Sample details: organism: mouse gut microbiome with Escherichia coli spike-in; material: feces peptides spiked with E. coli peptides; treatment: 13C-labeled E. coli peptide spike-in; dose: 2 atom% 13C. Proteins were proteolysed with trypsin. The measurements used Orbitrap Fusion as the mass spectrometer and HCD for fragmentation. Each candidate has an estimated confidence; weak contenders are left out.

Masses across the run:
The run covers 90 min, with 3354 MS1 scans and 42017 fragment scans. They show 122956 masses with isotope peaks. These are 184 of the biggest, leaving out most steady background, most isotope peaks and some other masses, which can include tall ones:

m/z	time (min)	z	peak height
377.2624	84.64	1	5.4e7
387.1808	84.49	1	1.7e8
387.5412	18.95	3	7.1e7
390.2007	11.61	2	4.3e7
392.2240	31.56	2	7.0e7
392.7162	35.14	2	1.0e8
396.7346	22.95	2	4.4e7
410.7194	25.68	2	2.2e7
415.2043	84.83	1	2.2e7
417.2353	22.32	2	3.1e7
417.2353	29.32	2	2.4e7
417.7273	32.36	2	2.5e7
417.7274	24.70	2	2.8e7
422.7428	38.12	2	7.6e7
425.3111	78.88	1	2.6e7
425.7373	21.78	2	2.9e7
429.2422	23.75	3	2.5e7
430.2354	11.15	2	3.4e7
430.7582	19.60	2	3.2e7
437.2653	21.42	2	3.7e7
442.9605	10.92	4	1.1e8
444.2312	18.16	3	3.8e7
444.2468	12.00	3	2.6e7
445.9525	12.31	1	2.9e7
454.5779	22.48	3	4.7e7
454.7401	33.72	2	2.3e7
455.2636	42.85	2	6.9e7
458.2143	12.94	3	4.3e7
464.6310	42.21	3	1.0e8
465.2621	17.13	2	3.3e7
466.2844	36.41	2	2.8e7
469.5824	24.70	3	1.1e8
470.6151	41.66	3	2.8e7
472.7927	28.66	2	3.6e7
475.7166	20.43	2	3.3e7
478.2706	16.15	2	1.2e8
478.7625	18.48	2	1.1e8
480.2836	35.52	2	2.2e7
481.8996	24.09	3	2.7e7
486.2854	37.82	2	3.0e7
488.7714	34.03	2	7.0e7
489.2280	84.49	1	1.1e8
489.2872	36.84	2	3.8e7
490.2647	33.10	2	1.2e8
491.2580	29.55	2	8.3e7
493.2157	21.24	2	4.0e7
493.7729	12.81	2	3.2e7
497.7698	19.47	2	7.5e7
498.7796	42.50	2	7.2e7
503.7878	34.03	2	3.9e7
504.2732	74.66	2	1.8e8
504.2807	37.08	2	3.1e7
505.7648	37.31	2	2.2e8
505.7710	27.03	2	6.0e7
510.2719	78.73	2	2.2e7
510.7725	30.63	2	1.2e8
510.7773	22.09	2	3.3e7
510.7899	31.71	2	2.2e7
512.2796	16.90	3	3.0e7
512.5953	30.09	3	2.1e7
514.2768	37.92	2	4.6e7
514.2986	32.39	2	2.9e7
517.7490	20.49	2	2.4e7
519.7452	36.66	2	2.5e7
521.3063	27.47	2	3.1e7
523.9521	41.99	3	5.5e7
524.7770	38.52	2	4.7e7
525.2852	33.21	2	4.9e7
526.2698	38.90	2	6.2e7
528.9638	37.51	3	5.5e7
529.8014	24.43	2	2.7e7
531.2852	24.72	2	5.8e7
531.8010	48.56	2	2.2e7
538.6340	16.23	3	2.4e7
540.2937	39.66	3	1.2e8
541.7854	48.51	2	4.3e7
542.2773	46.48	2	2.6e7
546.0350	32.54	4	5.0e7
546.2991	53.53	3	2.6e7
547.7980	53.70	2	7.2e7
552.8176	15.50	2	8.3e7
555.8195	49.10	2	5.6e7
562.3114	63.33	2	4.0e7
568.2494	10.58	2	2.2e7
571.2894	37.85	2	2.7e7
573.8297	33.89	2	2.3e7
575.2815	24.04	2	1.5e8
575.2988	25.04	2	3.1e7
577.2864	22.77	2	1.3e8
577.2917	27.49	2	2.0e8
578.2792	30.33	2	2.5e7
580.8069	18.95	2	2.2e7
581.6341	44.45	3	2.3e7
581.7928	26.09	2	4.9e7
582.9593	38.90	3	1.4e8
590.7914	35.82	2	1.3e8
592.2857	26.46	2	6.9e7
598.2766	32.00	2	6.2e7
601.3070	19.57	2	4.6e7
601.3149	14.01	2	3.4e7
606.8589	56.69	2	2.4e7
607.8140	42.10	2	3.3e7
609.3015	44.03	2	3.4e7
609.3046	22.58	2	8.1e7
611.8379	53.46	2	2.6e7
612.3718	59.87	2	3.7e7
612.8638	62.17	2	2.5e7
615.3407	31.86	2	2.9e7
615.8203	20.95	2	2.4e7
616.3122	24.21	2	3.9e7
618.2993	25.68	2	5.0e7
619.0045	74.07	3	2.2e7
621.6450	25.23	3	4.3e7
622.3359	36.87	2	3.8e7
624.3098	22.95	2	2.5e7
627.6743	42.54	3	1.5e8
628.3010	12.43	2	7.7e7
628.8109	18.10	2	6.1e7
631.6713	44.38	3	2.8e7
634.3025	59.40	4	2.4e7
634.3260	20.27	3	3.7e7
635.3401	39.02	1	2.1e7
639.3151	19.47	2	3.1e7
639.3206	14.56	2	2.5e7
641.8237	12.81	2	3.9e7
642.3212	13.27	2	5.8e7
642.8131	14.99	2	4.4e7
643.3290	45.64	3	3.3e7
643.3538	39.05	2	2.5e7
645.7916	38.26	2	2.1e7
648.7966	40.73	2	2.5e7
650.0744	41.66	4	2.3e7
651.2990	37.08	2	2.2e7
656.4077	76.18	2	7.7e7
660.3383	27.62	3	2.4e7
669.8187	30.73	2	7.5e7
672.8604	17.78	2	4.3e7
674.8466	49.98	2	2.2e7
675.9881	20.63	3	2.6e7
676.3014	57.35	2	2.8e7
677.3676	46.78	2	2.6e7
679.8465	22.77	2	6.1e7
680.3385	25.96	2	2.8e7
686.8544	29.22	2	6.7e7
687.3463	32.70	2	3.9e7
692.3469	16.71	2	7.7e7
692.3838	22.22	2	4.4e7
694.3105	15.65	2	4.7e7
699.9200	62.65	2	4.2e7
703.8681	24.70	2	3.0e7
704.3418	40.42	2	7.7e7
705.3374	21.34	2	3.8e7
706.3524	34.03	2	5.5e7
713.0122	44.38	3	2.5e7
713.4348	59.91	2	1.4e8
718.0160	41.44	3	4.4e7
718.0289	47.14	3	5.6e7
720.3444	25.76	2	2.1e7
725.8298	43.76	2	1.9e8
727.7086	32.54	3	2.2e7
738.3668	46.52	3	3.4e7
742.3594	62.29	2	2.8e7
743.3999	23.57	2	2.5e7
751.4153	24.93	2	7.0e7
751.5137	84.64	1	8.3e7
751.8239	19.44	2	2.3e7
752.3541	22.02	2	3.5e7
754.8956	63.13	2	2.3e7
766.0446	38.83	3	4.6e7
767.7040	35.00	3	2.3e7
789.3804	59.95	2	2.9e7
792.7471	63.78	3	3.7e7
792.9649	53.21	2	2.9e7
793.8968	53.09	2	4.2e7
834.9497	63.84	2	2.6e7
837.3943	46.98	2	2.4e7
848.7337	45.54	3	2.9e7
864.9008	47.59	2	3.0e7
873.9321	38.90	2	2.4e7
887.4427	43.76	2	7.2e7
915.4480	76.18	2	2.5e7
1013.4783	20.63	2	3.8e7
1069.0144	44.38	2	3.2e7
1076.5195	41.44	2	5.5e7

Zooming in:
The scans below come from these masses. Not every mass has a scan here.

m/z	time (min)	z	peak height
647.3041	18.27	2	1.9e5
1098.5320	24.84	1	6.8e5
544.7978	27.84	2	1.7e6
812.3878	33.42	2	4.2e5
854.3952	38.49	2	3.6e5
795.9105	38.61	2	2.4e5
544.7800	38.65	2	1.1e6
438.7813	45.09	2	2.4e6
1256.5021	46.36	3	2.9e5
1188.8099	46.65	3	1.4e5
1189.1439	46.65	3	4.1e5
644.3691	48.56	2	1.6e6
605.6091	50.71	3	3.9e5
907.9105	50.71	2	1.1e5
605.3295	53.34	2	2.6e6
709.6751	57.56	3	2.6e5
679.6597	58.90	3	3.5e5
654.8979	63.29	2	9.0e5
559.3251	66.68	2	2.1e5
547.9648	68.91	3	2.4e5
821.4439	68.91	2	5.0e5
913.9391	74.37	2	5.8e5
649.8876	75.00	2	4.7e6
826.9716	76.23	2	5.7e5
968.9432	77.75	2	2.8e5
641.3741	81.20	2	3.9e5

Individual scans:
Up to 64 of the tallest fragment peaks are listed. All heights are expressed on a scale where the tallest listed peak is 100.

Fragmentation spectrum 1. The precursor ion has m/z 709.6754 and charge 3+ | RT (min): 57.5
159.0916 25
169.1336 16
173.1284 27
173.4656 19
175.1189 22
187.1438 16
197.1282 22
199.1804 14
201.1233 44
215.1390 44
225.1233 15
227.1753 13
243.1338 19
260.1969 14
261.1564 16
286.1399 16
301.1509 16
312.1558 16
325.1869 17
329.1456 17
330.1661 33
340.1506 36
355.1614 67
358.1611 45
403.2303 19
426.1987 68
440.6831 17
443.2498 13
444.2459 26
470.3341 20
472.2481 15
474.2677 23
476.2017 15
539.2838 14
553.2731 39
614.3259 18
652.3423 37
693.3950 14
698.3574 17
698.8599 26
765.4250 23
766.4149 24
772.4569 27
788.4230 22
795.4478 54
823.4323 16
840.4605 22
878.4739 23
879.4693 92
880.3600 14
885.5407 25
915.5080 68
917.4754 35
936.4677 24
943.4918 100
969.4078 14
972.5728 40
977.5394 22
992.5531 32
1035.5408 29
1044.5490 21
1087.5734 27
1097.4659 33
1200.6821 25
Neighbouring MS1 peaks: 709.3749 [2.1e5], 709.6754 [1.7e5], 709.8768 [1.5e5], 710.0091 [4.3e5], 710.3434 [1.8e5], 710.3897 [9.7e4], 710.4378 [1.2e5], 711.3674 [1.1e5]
Interpretation: THEDWGATAAGIENSIAAANK - 0.90
Matched peaks:
y2: 261.1564
y4: 403.2303
y5: 474.2677
y8: 788.4230
y9: 917.4754
y11: 1087.5734
b9: 969.4078
b11: 1097.4659
b8-H2O: 880.3600
b8-H2O++: 440.6831
b9-H2O++: 476.2017
Imm-W: 159.0916

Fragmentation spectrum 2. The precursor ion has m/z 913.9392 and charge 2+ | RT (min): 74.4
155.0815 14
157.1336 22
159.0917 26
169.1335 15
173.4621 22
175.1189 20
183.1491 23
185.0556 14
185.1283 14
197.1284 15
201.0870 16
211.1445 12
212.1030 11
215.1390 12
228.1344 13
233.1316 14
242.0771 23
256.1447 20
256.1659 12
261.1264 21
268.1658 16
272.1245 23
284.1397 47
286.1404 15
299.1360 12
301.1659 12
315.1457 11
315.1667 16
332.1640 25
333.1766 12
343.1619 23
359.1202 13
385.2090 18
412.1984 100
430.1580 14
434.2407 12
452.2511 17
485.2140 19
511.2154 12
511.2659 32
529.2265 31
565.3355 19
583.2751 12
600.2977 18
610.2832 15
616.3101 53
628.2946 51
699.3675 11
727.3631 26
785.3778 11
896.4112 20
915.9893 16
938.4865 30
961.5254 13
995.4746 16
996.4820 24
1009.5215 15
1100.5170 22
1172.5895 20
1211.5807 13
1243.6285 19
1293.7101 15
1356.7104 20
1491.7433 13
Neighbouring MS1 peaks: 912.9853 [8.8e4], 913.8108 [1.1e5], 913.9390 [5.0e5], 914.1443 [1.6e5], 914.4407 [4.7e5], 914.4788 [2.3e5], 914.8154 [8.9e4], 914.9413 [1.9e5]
Interpretation: VVGGEDAVPNSWPWQVS - 0.85
Matched peaks:
y3: 333.1766
y5: 616.3101
y9: 1100.5170
b3: 256.1659
b7: 628.2946
b8: 727.3631
b12: 1211.5807
y3-H2O: 315.1667
b7-H2O: 610.2832
a7: 600.2977
a8: 699.3675
Imm-W: 159.0917

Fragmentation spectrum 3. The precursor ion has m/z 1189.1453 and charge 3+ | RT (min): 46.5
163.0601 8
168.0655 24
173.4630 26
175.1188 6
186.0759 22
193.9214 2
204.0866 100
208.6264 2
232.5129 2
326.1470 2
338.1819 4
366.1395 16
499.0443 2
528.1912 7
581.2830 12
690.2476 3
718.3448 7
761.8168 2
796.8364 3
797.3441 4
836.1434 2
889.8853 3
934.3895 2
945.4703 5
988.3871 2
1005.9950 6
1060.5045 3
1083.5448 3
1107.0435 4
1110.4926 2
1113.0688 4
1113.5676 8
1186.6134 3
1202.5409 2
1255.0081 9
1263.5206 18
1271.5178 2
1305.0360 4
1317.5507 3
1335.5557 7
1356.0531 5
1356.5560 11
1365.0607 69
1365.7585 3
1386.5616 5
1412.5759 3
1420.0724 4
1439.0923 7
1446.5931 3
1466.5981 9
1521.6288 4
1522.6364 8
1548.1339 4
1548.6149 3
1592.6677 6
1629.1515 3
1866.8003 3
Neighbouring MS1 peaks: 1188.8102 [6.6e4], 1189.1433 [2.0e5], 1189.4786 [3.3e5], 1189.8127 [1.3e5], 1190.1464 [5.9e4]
Interpretation: STENNDSSVAWC(+57.02)DDNLHGWYR carrying about 1038 Da of N-glycan of unsettled composition, taking the precursor as the M+1 isotope peak - 0.90
Matched peaks:
y1: 175.1188
y2: 338.1819
y4: 581.2830
y5: 718.3448
y7: 945.4703
y8: 1060.5045
y10: 1335.5557
y11: 1521.6288
y12: 1592.6677
y12++: 796.8364
y14++: 889.8853
y10-H2O: 1317.5507
b10-NH3: 988.3871
oxonium HexNAc-2H2O: 168.0655
oxonium HexNAc-H2O: 186.0759
oxonium HexNAc: 204.0866
oxonium HexHexNAc: 366.1395
oxonium Hex2HexNAc: 528.1912
Y0++: 1263.5206
Y1++: 1365.0607
Y2++: 1466.5981
y12++ iso1: 797.3441
y11 iso1: 1522.6364

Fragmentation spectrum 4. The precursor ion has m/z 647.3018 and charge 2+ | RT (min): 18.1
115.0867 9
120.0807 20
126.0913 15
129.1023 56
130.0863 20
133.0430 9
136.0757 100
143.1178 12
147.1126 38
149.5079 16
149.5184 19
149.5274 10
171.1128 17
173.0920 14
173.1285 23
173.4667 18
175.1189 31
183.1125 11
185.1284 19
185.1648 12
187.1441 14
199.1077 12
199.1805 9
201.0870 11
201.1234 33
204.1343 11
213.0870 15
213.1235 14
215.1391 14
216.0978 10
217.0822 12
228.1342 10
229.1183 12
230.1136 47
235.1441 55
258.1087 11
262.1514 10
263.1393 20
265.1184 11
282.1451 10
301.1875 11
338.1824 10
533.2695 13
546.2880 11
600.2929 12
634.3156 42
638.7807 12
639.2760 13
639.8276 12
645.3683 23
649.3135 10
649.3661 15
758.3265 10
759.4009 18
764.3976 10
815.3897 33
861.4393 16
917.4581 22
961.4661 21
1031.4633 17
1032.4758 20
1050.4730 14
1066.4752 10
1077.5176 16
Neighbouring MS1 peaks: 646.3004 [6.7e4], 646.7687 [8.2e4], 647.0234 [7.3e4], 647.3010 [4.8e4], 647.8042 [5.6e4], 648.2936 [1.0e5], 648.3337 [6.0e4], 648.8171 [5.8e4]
Interpretation: VYTDPGDINDGK - 0.75
Matched peaks:
y1: 147.1126
y2: 204.1343
y5: 546.2880
y8: 815.3897
y10: 1031.4633
b2: 263.1393
y1-H2O: 129.1023
y1-NH3: 130.0863
a2: 235.1441
Imm-Y: 136.0757
y10 iso1: 1032.4758

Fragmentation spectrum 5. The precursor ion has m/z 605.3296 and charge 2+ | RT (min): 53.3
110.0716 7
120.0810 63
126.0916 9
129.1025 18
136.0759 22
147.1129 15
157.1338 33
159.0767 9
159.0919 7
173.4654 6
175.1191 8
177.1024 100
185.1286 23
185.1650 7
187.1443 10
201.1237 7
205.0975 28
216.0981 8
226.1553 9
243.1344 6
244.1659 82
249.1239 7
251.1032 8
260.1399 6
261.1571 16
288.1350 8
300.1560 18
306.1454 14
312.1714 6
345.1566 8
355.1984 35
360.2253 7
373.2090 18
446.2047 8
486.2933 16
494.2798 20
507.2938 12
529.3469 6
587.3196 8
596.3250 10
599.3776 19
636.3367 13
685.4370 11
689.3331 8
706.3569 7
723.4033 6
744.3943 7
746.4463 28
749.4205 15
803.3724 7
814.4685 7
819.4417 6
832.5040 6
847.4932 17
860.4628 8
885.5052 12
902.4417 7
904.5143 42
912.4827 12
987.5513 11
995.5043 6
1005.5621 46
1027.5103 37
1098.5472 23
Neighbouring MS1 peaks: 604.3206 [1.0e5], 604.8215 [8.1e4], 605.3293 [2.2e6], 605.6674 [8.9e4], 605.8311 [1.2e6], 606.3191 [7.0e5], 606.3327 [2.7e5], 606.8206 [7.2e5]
Interpretation: GFTGTFLIEPK - 0.99
Matched peaks:
y1: 147.1129
y2: 244.1659
y3: 373.2090
y4: 486.2933
y5: 599.3776
y6: 746.4463
y7: 847.4932
y8: 904.5143
y9: 1005.5621
b2: 205.0975
b3: 306.1454
y1-H2O: 129.1025
y2-H2O: 226.1553
y3-H2O: 355.1984
y9-H2O: 987.5513
y9-H2O++: 494.2798
b3-H2O: 288.1350
b4-H2O: 345.1566
b5-H2O: 446.2047
b7-H2O: 706.3569
b8-H2O: 819.4417
a2: 177.1024
precursor-H2O++: 596.3250
TG internal: 159.0767
IE internal: 243.1344
FT internal: 249.1239
Imm-F: 120.0810

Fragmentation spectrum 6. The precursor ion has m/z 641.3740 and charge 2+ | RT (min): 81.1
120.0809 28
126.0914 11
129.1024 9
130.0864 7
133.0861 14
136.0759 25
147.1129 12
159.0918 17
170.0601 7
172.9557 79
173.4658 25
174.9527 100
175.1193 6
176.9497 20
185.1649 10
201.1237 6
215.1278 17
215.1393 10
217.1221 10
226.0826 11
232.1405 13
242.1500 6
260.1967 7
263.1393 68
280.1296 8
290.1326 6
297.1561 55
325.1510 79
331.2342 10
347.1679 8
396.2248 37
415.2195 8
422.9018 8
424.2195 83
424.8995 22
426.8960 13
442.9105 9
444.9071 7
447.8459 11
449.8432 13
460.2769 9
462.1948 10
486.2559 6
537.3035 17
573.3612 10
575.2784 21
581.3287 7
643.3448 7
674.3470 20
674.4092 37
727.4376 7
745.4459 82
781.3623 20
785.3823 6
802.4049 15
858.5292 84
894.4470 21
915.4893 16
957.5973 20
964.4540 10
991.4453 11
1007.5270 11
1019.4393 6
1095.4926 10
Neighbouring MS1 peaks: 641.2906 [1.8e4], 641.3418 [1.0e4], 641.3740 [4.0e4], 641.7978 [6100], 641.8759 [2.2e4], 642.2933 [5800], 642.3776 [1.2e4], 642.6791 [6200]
Interpretation: (-17.03)-QNVVLATIEALK - 0.99
Matched peaks:
y1: 147.1129
y2: 260.1967
y3: 331.2342
y4: 460.2769
y5: 573.3612
y6: 674.4092
y7: 745.4459
y8: 858.5292
y9: 957.5973
b2: 226.0826
b3: 325.1510
b4: 424.2195
b5: 537.3035
y1-H2O: 129.1024
y1-NH3: 130.0864
y7-H2O: 727.4376
a3: 297.1561
a4: 396.2248
ATIE internal: 415.2195
Probable co-eluting peptide: AHPDVFNILLQVLDDGR (3+, m/z 641.34): y1 175.1193, y2 232.1405, y3 347.1679, y4 462.1948, y5 575.2784, y6 674.3470, b7 781.3623, y7 802.4049, b8 894.4470, y8 915.4893, b9 1007.5270

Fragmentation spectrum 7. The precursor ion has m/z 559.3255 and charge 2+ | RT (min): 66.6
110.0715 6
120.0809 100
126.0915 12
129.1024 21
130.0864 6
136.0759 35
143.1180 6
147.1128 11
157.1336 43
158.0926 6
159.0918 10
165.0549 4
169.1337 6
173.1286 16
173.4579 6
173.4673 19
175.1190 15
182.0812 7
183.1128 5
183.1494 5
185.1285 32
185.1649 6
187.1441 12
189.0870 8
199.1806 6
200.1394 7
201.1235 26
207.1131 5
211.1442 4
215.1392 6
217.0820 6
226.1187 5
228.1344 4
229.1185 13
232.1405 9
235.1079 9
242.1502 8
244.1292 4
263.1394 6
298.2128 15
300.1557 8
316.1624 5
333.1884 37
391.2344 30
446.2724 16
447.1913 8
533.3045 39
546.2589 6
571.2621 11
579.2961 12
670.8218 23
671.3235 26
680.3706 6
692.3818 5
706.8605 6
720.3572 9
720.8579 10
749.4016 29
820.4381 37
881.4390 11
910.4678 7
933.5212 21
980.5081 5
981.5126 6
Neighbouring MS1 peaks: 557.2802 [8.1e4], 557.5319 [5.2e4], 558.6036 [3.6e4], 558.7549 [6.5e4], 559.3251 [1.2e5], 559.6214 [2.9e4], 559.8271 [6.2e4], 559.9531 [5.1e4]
Interpretation: ALLAGLGMPFK - 0.99
Matched peaks:
y1: 147.1128
y3: 391.2344
y5: 579.2961
y6: 692.3818
y7: 749.4016
y8: 820.4381
y9: 933.5212
b2: 185.1285
b3: 298.2128
y1-H2O: 129.1024
y1-NH3: 130.0864
a2: 157.1336
GLG internal: 228.1344
LAG internal: 242.1502
Imm-F: 120.0809

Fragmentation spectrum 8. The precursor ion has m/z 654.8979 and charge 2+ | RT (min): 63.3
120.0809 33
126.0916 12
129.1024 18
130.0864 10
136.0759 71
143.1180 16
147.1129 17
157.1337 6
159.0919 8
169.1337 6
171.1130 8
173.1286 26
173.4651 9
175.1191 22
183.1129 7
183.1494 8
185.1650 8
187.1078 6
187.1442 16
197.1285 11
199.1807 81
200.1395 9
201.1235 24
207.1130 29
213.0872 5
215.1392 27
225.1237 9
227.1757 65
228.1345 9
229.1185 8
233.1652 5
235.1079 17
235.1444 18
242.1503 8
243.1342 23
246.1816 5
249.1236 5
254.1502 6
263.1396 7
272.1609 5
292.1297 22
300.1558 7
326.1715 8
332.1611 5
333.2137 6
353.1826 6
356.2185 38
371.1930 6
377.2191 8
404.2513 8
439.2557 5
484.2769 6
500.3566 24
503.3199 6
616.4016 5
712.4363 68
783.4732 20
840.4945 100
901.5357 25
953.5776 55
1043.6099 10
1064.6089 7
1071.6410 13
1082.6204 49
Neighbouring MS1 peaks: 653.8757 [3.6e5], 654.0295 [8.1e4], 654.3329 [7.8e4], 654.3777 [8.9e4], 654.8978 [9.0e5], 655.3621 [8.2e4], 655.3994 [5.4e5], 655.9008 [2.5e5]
Interpretation: not identified

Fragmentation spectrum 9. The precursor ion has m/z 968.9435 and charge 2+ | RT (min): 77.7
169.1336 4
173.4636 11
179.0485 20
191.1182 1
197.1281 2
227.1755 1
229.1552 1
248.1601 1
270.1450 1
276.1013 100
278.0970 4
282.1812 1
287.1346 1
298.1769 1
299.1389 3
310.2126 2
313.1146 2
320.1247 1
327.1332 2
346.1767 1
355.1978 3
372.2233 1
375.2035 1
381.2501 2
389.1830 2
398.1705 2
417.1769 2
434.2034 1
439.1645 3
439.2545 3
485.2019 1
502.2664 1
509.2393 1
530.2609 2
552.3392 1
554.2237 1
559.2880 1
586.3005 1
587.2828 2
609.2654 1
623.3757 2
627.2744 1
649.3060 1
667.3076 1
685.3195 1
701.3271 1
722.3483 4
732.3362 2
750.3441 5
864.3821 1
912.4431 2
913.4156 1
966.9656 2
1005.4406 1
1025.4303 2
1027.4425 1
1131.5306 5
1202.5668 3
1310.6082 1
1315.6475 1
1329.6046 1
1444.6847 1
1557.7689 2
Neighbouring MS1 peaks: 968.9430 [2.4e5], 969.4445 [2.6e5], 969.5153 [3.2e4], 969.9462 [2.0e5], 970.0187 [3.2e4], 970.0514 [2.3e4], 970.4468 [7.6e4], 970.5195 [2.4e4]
Interpretation: YYASSILNPDGFLGYPC(+57.02) - 0.99
Matched peaks:
y1: 179.0485
y2: 276.1013
y3: 439.1645
y5: 609.2654
y9: 1025.4303
b2: 327.1332
b3: 398.1705
b4: 485.2019
b6: 685.3195
b8: 912.4431
b5-H2O: 554.2237
b6-H2O: 667.3076
b12-H2O: 1310.6082
a2: 299.1389
IL internal: 227.1755
DGF internal: 320.1247
GFLG internal: 375.2035
PDGF internal: 417.1769
PDGFL internal: 530.2609
PDGFLG internal: 587.2828

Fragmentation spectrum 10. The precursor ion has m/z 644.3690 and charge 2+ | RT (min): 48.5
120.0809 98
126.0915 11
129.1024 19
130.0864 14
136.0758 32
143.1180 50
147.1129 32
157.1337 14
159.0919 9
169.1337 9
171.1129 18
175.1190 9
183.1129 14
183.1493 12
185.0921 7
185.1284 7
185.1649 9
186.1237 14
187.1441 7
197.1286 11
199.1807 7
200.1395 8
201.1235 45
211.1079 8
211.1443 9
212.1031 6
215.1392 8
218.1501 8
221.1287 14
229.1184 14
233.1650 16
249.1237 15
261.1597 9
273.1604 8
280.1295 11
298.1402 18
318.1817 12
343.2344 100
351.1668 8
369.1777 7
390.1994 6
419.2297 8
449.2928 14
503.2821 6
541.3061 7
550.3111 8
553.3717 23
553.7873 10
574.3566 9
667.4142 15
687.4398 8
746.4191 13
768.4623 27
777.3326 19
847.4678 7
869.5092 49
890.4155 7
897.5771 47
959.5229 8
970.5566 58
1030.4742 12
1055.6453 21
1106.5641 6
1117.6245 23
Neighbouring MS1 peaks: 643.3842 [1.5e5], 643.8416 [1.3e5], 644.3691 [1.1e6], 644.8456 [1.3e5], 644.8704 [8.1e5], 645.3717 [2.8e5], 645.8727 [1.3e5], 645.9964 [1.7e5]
Interpretation: GLFTTTNPIPVK - 0.99
Matched peaks:
y1: 147.1129
y3: 343.2344
y5: 553.3717
y6: 667.4142
y7: 768.4623
y8: 869.5092
y9: 970.5566
y10: 1117.6245
b2: 171.1129
b3: 318.1817
b4: 419.2297
y1-H2O: 129.1024
y1-NH3: 130.0864
y10-H2O++: 550.3111
a2: 143.1180
PV-CO internal: 169.1337
PI-CO internal: 183.1493
PV internal: 197.1286
PI internal: 211.1443
NP internal: 212.1031
FT-CO internal: 221.1287
LF-CO internal: 233.1650
FT internal: 249.1237
LF internal: 261.1597
Imm-F: 120.0809

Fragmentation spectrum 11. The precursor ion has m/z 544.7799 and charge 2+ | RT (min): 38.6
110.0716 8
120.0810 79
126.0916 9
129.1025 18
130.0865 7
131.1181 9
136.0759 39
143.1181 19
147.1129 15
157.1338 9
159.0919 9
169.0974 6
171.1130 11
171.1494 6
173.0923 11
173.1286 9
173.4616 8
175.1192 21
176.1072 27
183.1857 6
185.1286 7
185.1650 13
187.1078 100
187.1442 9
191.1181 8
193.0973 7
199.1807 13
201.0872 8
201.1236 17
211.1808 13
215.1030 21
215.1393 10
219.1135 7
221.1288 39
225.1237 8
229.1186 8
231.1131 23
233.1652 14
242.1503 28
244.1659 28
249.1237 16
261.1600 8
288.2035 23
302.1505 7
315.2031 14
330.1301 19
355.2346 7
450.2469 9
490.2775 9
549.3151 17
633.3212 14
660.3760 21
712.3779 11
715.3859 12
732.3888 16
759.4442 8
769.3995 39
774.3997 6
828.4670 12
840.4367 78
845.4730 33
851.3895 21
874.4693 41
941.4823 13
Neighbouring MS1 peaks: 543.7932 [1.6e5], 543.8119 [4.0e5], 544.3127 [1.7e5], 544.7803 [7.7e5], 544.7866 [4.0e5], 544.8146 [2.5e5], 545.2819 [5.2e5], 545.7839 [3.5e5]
Interpretation: FTAGYVQFR - 0.99
Matched peaks:
y1: 175.1192
y3: 450.2469
y4: 549.3151
y5: 712.3779
y6: 769.3995
y7: 840.4367
y8: 941.4823
b2: 249.1237
b2-H2O: 231.1131
b3-H2O: 302.1505
a2: 221.1288
Imm-F: 120.0810
Imm-Y: 136.0759

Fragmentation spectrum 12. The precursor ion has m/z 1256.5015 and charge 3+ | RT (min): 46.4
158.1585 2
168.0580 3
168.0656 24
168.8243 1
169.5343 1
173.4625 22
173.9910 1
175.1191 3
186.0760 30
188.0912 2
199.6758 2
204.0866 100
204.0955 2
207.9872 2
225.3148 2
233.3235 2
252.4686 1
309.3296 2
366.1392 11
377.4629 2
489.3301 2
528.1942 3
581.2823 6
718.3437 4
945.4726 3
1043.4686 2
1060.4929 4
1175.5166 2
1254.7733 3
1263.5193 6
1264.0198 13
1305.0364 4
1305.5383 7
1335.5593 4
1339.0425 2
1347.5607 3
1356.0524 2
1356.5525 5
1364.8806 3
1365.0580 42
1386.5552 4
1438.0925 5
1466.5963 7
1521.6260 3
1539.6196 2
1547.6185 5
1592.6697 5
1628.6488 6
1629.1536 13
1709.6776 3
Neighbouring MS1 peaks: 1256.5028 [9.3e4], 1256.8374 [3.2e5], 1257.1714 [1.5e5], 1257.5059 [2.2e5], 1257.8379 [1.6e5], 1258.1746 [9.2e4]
Interpretation: STENN(+1241.45)DSSVAWC(+57.02)DDNLHGWYR - 0.90
Matched peaks:
y1: 175.1191
y4: 581.2823
y5: 718.3437
y7: 945.4726
y8: 1060.4929
y9: 1175.5166
y10: 1335.5593
y11: 1521.6260
y12: 1592.6697
y8-NH3: 1043.4686
oxonium HexNAc-2H2O: 168.0656
oxonium HexNAc-H2O: 186.0760
oxonium HexNAc: 204.0866
oxonium HexHexNAc: 366.1392
oxonium Hex2HexNAc: 528.1942
Y0++: 1263.5193
Y1++: 1365.0580
Y1+Fuc++: 1438.0925
Y2++: 1466.5963
Y2+Fuc++: 1539.6196
Y3++: 1547.6185
Y4++: 1628.6488
Y5++: 1709.6776
Y0++ iso1: 1264.0198
Y4++ iso1: 1629.1536

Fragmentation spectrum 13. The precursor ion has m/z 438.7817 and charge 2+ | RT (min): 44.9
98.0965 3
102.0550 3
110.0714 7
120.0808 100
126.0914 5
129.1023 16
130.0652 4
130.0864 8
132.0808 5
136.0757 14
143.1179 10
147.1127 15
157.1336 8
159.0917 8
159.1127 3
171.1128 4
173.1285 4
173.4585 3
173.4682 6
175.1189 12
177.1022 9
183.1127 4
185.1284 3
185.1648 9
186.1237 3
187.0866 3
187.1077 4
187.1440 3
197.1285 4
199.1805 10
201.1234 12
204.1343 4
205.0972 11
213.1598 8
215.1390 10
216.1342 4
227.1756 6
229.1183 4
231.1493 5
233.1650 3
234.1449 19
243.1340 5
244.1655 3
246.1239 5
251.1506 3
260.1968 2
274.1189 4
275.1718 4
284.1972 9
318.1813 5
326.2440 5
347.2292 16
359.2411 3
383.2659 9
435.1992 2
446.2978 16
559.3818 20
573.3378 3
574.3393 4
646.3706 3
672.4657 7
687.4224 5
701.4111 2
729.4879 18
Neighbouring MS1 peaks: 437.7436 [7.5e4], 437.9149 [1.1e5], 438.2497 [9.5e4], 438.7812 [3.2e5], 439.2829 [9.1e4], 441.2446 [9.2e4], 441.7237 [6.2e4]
Interpretation: FGIIVISK - 0.99
Matched peaks:
y1: 147.1127
y2: 234.1449
y3: 347.2292
y4: 446.2978
y5: 559.3818
y6: 672.4657
y7: 729.4879
b2: 205.0972
b3: 318.1813
y1-H2O: 129.1023
y1-NH3: 130.0864
y2-H2O: 216.1342
y4-NH3++: 215.1390
b2-H2O: 187.0866
a2: 177.1022
GI-CO internal: 143.1179
GI internal: 171.1128
IS-CO internal: 173.1285
IS-H2O internal: 183.1127
IV-CO internal: 185.1648
II-CO internal: 199.1805
IS internal: 201.1234
IV internal: 213.1598
II internal: 227.1756
GII internal: 284.1972
IIV internal: 326.2440
GIIV internal: 383.2659
Imm-F: 120.0808

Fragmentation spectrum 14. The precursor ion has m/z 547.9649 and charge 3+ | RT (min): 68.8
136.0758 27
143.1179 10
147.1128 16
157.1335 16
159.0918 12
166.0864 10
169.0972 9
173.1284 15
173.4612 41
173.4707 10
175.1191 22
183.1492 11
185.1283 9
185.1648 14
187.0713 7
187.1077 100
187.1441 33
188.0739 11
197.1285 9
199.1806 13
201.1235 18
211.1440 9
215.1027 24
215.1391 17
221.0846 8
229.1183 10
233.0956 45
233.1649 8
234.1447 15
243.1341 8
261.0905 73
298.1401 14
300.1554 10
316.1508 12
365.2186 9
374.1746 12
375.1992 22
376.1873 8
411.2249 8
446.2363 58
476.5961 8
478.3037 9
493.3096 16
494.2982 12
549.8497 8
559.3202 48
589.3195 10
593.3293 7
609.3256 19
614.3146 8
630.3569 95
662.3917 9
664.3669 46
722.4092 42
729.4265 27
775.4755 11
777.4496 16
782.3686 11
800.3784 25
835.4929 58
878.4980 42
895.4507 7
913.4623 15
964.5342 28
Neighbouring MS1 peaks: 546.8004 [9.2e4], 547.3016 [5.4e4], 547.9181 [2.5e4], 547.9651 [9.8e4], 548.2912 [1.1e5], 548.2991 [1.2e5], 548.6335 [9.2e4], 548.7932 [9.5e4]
Interpretation: LDQTGVGELVAIAAER - 0.99
Matched peaks:
y1: 175.1191
y3: 375.1992
y4: 446.2363
y5: 559.3202
y6: 630.3569
y7: 729.4265
y7++: 365.2186
b2: 229.1183
b6: 614.3146
b8: 800.3784
b9: 913.4623
b8-H2O: 782.3686
b9-H2O: 895.4507
a2: 201.1235
GEL internal: 300.1554
Probable co-eluting peptide: DVTIADLFAK (2+, m/z 546.80): y1 147.1128, b2 215.1027, b3 316.1508, y4 478.3037, y5 593.3293, y6 664.3669, y7 777.4496, y8 878.4980

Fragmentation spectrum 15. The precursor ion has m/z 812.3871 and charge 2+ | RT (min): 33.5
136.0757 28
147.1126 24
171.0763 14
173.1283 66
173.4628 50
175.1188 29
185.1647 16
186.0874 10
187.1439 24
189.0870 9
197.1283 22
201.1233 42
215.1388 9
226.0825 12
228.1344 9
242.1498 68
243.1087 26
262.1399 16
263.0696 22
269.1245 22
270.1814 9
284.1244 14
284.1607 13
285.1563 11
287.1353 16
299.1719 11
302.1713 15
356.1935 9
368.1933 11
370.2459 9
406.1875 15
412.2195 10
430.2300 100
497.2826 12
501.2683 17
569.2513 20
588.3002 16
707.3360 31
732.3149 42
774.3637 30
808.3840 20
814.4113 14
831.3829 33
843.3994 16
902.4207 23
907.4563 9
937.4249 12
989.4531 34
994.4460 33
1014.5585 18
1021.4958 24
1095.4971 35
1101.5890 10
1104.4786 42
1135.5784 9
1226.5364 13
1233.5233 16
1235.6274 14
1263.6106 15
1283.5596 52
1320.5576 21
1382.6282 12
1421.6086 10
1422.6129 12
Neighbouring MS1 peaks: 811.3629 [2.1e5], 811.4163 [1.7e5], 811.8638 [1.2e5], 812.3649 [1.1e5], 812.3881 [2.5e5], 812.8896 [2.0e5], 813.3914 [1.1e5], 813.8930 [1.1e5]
Interpretation: GAIVGMTGYGESAPADK - 0.99
Matched peaks:
y1: 147.1126
y2: 262.1399
y4: 430.2300
y5: 501.2683
y6: 588.3002
y8: 774.3637
y9: 937.4249
y10: 994.4460
y11: 1095.4971
y12: 1226.5364
y13: 1283.5596
y14: 1382.6282
b3: 242.1498
y4-H2O: 412.2195
IVG internal: 270.1814
PAD internal: 284.1244
Imm-Y: 136.0757

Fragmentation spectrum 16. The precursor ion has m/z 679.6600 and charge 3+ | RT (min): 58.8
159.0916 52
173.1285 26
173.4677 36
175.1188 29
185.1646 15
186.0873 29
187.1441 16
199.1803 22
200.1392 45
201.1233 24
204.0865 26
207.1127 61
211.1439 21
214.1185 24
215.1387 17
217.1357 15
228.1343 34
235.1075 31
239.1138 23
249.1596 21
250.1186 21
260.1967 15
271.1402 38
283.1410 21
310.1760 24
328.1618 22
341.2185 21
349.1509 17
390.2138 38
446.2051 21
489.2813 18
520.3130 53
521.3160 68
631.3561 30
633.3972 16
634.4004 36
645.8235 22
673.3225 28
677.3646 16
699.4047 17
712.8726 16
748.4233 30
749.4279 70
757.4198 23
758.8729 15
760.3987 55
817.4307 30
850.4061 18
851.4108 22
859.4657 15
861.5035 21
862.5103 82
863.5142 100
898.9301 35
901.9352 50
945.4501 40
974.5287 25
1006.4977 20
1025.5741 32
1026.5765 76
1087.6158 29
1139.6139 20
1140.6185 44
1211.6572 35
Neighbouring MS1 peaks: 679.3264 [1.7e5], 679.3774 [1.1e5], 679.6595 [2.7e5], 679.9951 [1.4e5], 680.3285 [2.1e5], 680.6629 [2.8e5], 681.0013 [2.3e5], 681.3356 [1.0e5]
Interpretation: FSTWRPC(+57.02)DQVEAAVGWK - 0.99
Matched peaks:
y3: 390.2138
y4: 489.2813
y6: 631.3561
y7: 760.3987
y8: 859.4657
y14++: 851.4108
y15++: 901.9352
y16++: 945.4501
b2: 235.1075
a2: 207.1127
AVG internal: 228.1343
Imm-W: 159.0916

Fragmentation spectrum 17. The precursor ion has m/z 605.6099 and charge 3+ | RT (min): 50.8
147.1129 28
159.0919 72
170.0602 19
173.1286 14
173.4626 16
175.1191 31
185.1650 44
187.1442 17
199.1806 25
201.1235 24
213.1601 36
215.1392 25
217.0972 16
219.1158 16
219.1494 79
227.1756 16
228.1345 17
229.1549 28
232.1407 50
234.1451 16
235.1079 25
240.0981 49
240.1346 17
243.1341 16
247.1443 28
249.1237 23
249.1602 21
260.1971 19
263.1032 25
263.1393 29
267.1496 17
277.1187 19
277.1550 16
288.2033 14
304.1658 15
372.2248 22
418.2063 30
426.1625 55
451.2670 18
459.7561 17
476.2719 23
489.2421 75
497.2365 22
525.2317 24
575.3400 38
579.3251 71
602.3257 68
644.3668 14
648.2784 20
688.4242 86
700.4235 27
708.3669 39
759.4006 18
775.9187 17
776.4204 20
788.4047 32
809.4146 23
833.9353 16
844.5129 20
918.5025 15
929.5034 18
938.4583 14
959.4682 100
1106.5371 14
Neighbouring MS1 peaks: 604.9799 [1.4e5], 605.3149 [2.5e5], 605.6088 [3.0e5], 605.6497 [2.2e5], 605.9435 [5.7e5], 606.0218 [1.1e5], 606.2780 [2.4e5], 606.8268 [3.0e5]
Interpretation: WDYHFQETEGAYLR - 0.99
Matched peaks:
y1: 175.1191
y2: 288.2033
y3: 451.2670
y5: 579.3251
y6: 708.3669
y7: 809.4146
y8: 938.4583
Imm-W: 159.0919

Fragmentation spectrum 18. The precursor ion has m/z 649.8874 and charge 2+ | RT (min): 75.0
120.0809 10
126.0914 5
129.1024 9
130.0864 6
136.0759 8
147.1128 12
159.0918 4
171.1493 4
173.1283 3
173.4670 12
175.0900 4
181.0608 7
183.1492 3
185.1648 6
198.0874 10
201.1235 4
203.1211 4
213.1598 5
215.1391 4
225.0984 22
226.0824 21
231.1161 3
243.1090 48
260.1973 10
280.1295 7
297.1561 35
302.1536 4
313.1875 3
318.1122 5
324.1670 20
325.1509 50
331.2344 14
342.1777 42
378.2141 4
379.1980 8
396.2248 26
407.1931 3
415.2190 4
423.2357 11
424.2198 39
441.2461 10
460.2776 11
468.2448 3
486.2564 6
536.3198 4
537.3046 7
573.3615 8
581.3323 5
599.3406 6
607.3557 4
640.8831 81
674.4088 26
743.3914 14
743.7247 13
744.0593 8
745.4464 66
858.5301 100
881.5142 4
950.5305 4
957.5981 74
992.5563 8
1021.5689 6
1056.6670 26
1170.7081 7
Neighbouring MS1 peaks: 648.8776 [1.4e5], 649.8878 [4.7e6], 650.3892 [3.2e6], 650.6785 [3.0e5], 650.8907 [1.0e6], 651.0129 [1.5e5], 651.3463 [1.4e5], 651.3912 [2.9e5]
Compared with scan 6, this peptide measures about 17.03 Da heavier. Recurring here: scan 6's y2, y3, y4, y5, y6, y7, y8 and y9. Shifted by that mass: that scan's b2 to 243.1090, b3 to 342.1777, b4 to 441.2461.
Interpretation: QNVVLATIEALK - 0.99
Matched peaks:
y1: 147.1128
y2: 260.1973
y3: 331.2344
y4: 460.2776
y5: 573.3615
y6: 674.4088
y7: 745.4464
y8: 858.5301
y9: 957.5981
y10: 1056.6670
y11: 1170.7081
b2: 243.1090
b3: 342.1777
b4: 441.2461
y1-H2O: 129.1024
y1-NH3: 130.0864
b2-H2O: 225.0984
b2-NH3: 226.0824
b3-H2O: 324.1670
b3-NH3: 325.1509
b4-H2O: 423.2357
b4-NH3: 424.2198
b5-H2O: 536.3198
b5-NH3: 537.3046
b6-H2O: 607.3557
b9-H2O: 950.5305
b10-H2O: 1021.5689
precursor-H2O++: 640.8831
VL-CO internal: 185.1648
VL internal: 213.1598
TI internal: 215.1391
NVV internal: 313.1875
ATIE internal: 415.2190

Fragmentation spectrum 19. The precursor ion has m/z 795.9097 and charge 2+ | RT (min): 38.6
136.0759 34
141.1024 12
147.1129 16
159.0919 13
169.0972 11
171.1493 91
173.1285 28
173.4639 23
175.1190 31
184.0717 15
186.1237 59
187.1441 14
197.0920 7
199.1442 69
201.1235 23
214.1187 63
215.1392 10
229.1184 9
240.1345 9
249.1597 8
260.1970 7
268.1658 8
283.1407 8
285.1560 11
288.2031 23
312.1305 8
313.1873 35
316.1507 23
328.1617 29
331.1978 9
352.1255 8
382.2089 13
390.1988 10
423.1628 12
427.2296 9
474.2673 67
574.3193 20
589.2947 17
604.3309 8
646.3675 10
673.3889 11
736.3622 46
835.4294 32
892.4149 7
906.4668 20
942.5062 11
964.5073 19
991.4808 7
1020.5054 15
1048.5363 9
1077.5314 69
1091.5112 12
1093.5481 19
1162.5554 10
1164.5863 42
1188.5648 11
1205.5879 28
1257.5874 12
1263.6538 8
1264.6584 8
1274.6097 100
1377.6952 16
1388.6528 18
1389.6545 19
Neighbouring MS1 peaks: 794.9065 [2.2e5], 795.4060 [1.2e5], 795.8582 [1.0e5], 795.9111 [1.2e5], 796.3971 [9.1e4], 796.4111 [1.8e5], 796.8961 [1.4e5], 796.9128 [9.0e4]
Interpretation: NVNVAEYQVGQEIK - 0.99
Matched peaks:
y1: 147.1129
y2: 260.1970
y5: 574.3193
y6: 673.3889
y8: 964.5073
y9: 1093.5481
y10: 1164.5863
y11: 1263.6538
y12: 1377.6952
b2: 214.1187
b3: 328.1617
b4: 427.2296
b2-NH3: 197.0920
a2: 186.1237
NVA internal: 285.1560
VNV internal: 313.1873
Imm-Y: 136.0759
y11 iso1: 1264.6584

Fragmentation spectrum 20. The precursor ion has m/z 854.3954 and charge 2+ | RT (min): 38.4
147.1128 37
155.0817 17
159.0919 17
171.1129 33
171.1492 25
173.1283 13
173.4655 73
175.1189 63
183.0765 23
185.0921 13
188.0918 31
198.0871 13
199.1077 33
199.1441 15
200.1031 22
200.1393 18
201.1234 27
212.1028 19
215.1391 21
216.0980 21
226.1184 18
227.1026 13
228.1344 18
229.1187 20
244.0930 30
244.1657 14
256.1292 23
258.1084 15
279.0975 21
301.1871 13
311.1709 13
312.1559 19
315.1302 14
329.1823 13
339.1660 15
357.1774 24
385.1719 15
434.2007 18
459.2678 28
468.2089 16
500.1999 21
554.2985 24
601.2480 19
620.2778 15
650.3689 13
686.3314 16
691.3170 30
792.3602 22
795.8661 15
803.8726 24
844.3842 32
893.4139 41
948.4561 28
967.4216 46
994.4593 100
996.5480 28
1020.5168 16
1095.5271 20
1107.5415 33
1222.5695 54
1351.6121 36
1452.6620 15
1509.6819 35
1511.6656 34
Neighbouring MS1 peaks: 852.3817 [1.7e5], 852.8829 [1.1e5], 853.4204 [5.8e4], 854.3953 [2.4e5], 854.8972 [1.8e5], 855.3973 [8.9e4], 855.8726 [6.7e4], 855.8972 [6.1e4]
Interpretation: TPGTEDITTTAWSGDR - 0.99
Matched peaks:
y1: 175.1189
y4: 434.2007
y5: 620.2778
y6: 691.3170
y7: 792.3602
y8: 893.4139
y9: 994.4593
y10: 1107.5415
y11: 1222.5695
y12: 1351.6121
y13: 1452.6620
y14: 1509.6819
y15++: 803.8726
b2: 199.1077
b3: 256.1292
b4: 357.1774
b6: 601.2480
b4-H2O: 339.1660
b5-H2O: 468.2089
a2: 171.1129
a3: 228.1344
a4: 329.1823
PG internal: 155.0817
DI-CO internal: 201.1234
IT internal: 215.1391
DI internal: 229.1187
PGTE internal: 385.1719
PGTED internal: 500.1999
Imm-W: 159.0919

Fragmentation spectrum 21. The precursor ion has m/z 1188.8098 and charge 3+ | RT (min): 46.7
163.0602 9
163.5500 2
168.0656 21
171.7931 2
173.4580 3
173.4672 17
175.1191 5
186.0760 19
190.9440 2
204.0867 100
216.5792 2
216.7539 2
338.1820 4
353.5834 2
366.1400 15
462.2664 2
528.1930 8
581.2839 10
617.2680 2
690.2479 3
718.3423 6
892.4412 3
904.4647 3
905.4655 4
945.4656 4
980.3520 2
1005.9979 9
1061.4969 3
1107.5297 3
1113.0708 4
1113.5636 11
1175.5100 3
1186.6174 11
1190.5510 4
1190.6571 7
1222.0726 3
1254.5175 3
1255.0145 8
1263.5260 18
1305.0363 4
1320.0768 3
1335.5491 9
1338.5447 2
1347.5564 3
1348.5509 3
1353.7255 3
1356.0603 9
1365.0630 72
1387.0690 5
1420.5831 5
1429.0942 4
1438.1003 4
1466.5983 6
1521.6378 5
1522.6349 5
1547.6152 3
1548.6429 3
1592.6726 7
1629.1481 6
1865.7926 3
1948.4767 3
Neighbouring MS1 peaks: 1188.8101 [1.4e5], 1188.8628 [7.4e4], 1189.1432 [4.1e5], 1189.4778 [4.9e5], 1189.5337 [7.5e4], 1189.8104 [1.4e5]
Interpretation: STENN(+1038.38)DSSVAWC(+57.02)DDNLHGWYR - 0.90
Matched peaks:
y1: 175.1191
y2: 338.1820
y4: 581.2839
y5: 718.3423
y7: 945.4656
y9: 1175.5100
y10: 1335.5491
y11: 1521.6378
y12: 1592.6726
y15: 1865.7926
oxonium HexNAc-2H2O: 168.0656
oxonium HexNAc-H2O: 186.0760
oxonium HexNAc: 204.0867
oxonium HexHexNAc: 366.1400
oxonium Hex2HexNAc: 528.1930
Y0++: 1263.5260
Y1++: 1365.0630
Y1+Fuc++: 1438.1003
Y2++: 1466.5983
Y3++: 1547.6152
y11 iso1: 1522.6349

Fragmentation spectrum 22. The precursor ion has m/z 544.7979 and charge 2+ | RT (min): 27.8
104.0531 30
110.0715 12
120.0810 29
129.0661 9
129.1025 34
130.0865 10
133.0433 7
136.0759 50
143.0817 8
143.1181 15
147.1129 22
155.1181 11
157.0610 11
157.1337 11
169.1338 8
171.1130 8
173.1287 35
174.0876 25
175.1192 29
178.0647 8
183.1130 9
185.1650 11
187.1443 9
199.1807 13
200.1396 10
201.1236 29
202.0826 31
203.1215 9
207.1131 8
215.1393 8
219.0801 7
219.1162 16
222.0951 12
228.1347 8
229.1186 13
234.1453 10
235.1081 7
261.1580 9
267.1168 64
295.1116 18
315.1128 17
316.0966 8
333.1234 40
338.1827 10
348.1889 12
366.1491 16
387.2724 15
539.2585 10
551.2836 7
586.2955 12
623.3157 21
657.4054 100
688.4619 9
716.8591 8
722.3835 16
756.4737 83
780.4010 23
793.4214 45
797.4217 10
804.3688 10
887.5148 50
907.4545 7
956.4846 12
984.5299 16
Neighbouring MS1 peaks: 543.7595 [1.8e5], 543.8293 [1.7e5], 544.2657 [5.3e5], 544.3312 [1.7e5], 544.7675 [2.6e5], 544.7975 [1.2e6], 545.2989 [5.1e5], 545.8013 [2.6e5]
Interpretation: NAM(+15.99)VAAGALVR - 0.90
Matched peaks:
y1: 175.1192
y3: 387.2724
y7: 657.4054
y8: 756.4737
b3: 333.1234
b3-H2O: 315.1128
b3-NH3: 316.0966
Imm-M: 104.0531
Probable co-eluting peptide: MYAVFQSGGK (2+, m/z 544.27): y1 147.1129, y3 261.1580, b2 295.1116, y4 348.1889, b3 366.1491, y6 623.3157, y7 722.3835, y8 793.4214, y9 956.4846

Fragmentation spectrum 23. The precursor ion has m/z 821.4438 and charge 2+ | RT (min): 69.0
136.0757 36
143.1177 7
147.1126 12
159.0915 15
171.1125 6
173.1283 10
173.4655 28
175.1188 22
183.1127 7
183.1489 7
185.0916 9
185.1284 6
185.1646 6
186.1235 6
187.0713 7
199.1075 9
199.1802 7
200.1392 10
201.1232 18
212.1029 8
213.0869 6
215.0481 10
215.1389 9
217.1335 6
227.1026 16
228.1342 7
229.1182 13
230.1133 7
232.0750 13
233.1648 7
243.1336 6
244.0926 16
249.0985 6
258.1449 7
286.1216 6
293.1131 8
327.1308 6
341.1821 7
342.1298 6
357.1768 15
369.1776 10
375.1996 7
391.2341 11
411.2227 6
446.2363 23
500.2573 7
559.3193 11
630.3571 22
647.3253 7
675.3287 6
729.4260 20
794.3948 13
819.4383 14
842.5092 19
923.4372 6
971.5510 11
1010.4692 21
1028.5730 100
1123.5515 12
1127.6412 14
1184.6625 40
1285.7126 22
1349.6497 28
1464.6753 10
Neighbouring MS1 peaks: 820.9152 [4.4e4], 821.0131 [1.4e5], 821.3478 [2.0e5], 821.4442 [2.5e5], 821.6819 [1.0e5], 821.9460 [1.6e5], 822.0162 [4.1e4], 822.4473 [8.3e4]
The same neutral mass as scan 14, at another charge and at about the same time. The peaks in common include scan 14's b2, y1, y3, y4, y5, y6 and y7.
Interpretation: LDQTGVGELVAIAAER - 0.99
Matched peaks:
y1: 175.1188
y3: 375.1996
y4: 446.2363
y5: 559.3193
y6: 630.3571
y7: 729.4260
y8: 842.5092
y9: 971.5510
y10: 1028.5730
y11: 1127.6412
y12: 1184.6625
y13: 1285.7126
b2: 229.1182
b3: 357.1768
a2: 201.1232
VA-CO internal: 143.1177
VA internal: 171.1125
AI internal: 185.1284
GE internal: 187.0713
QT-H2O internal: 212.1029
EL-CO internal: 215.1389
QT internal: 230.1133
EL internal: 243.1336
DQ internal: 244.0926
TGV internal: 258.1449

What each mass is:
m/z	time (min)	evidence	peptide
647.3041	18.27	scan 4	VYTDPGDINDGK (uncertain)
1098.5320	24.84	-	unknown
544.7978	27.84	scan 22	NAM(+15.99)VAAGALVR
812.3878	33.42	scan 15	GAIVGMTGYGESAPADK
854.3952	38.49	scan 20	TPGTEDITTTAWSGDR
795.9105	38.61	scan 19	NVNVAEYQVGQEIK
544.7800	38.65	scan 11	FTAGYVQFR
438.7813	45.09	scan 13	FGIIVISK
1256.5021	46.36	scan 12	STENN(+1241.45)DSSVAWC(+57.02)DDNLHGWYR
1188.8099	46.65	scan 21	STENN(+1038.38)DSSVAWC(+57.02)DDNLHGWYR
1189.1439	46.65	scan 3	STENNDSSVAWC(+57.02)DDNLHGWYR plus an N-glycan near 1038 Da; its composition is open, taking the precursor as the M+1 isotope peak
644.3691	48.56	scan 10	GLFTTTNPIPVK
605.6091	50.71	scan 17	WDYHFQETEGAYLR
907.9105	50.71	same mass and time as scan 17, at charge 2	WDYHFQETEGAYLR
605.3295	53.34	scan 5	GFTGTFLIEPK
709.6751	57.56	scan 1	THEDWGATAAGIENSIAAANK
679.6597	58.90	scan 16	FSTWRPC(+57.02)DQVEAAVGWK
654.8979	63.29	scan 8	unknown
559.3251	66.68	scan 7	ALLAGLGMPFK
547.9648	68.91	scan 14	LDQTGVGELVAIAAER
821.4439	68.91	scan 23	LDQTGVGELVAIAAER
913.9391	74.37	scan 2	VVGGEDAVPNSWPWQVS
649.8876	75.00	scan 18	QNVVLATIEALK
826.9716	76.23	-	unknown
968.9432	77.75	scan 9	YYASSILNPDGFLGYPC(+57.02)
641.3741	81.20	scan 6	(-17.03)-QNVVLATIEALK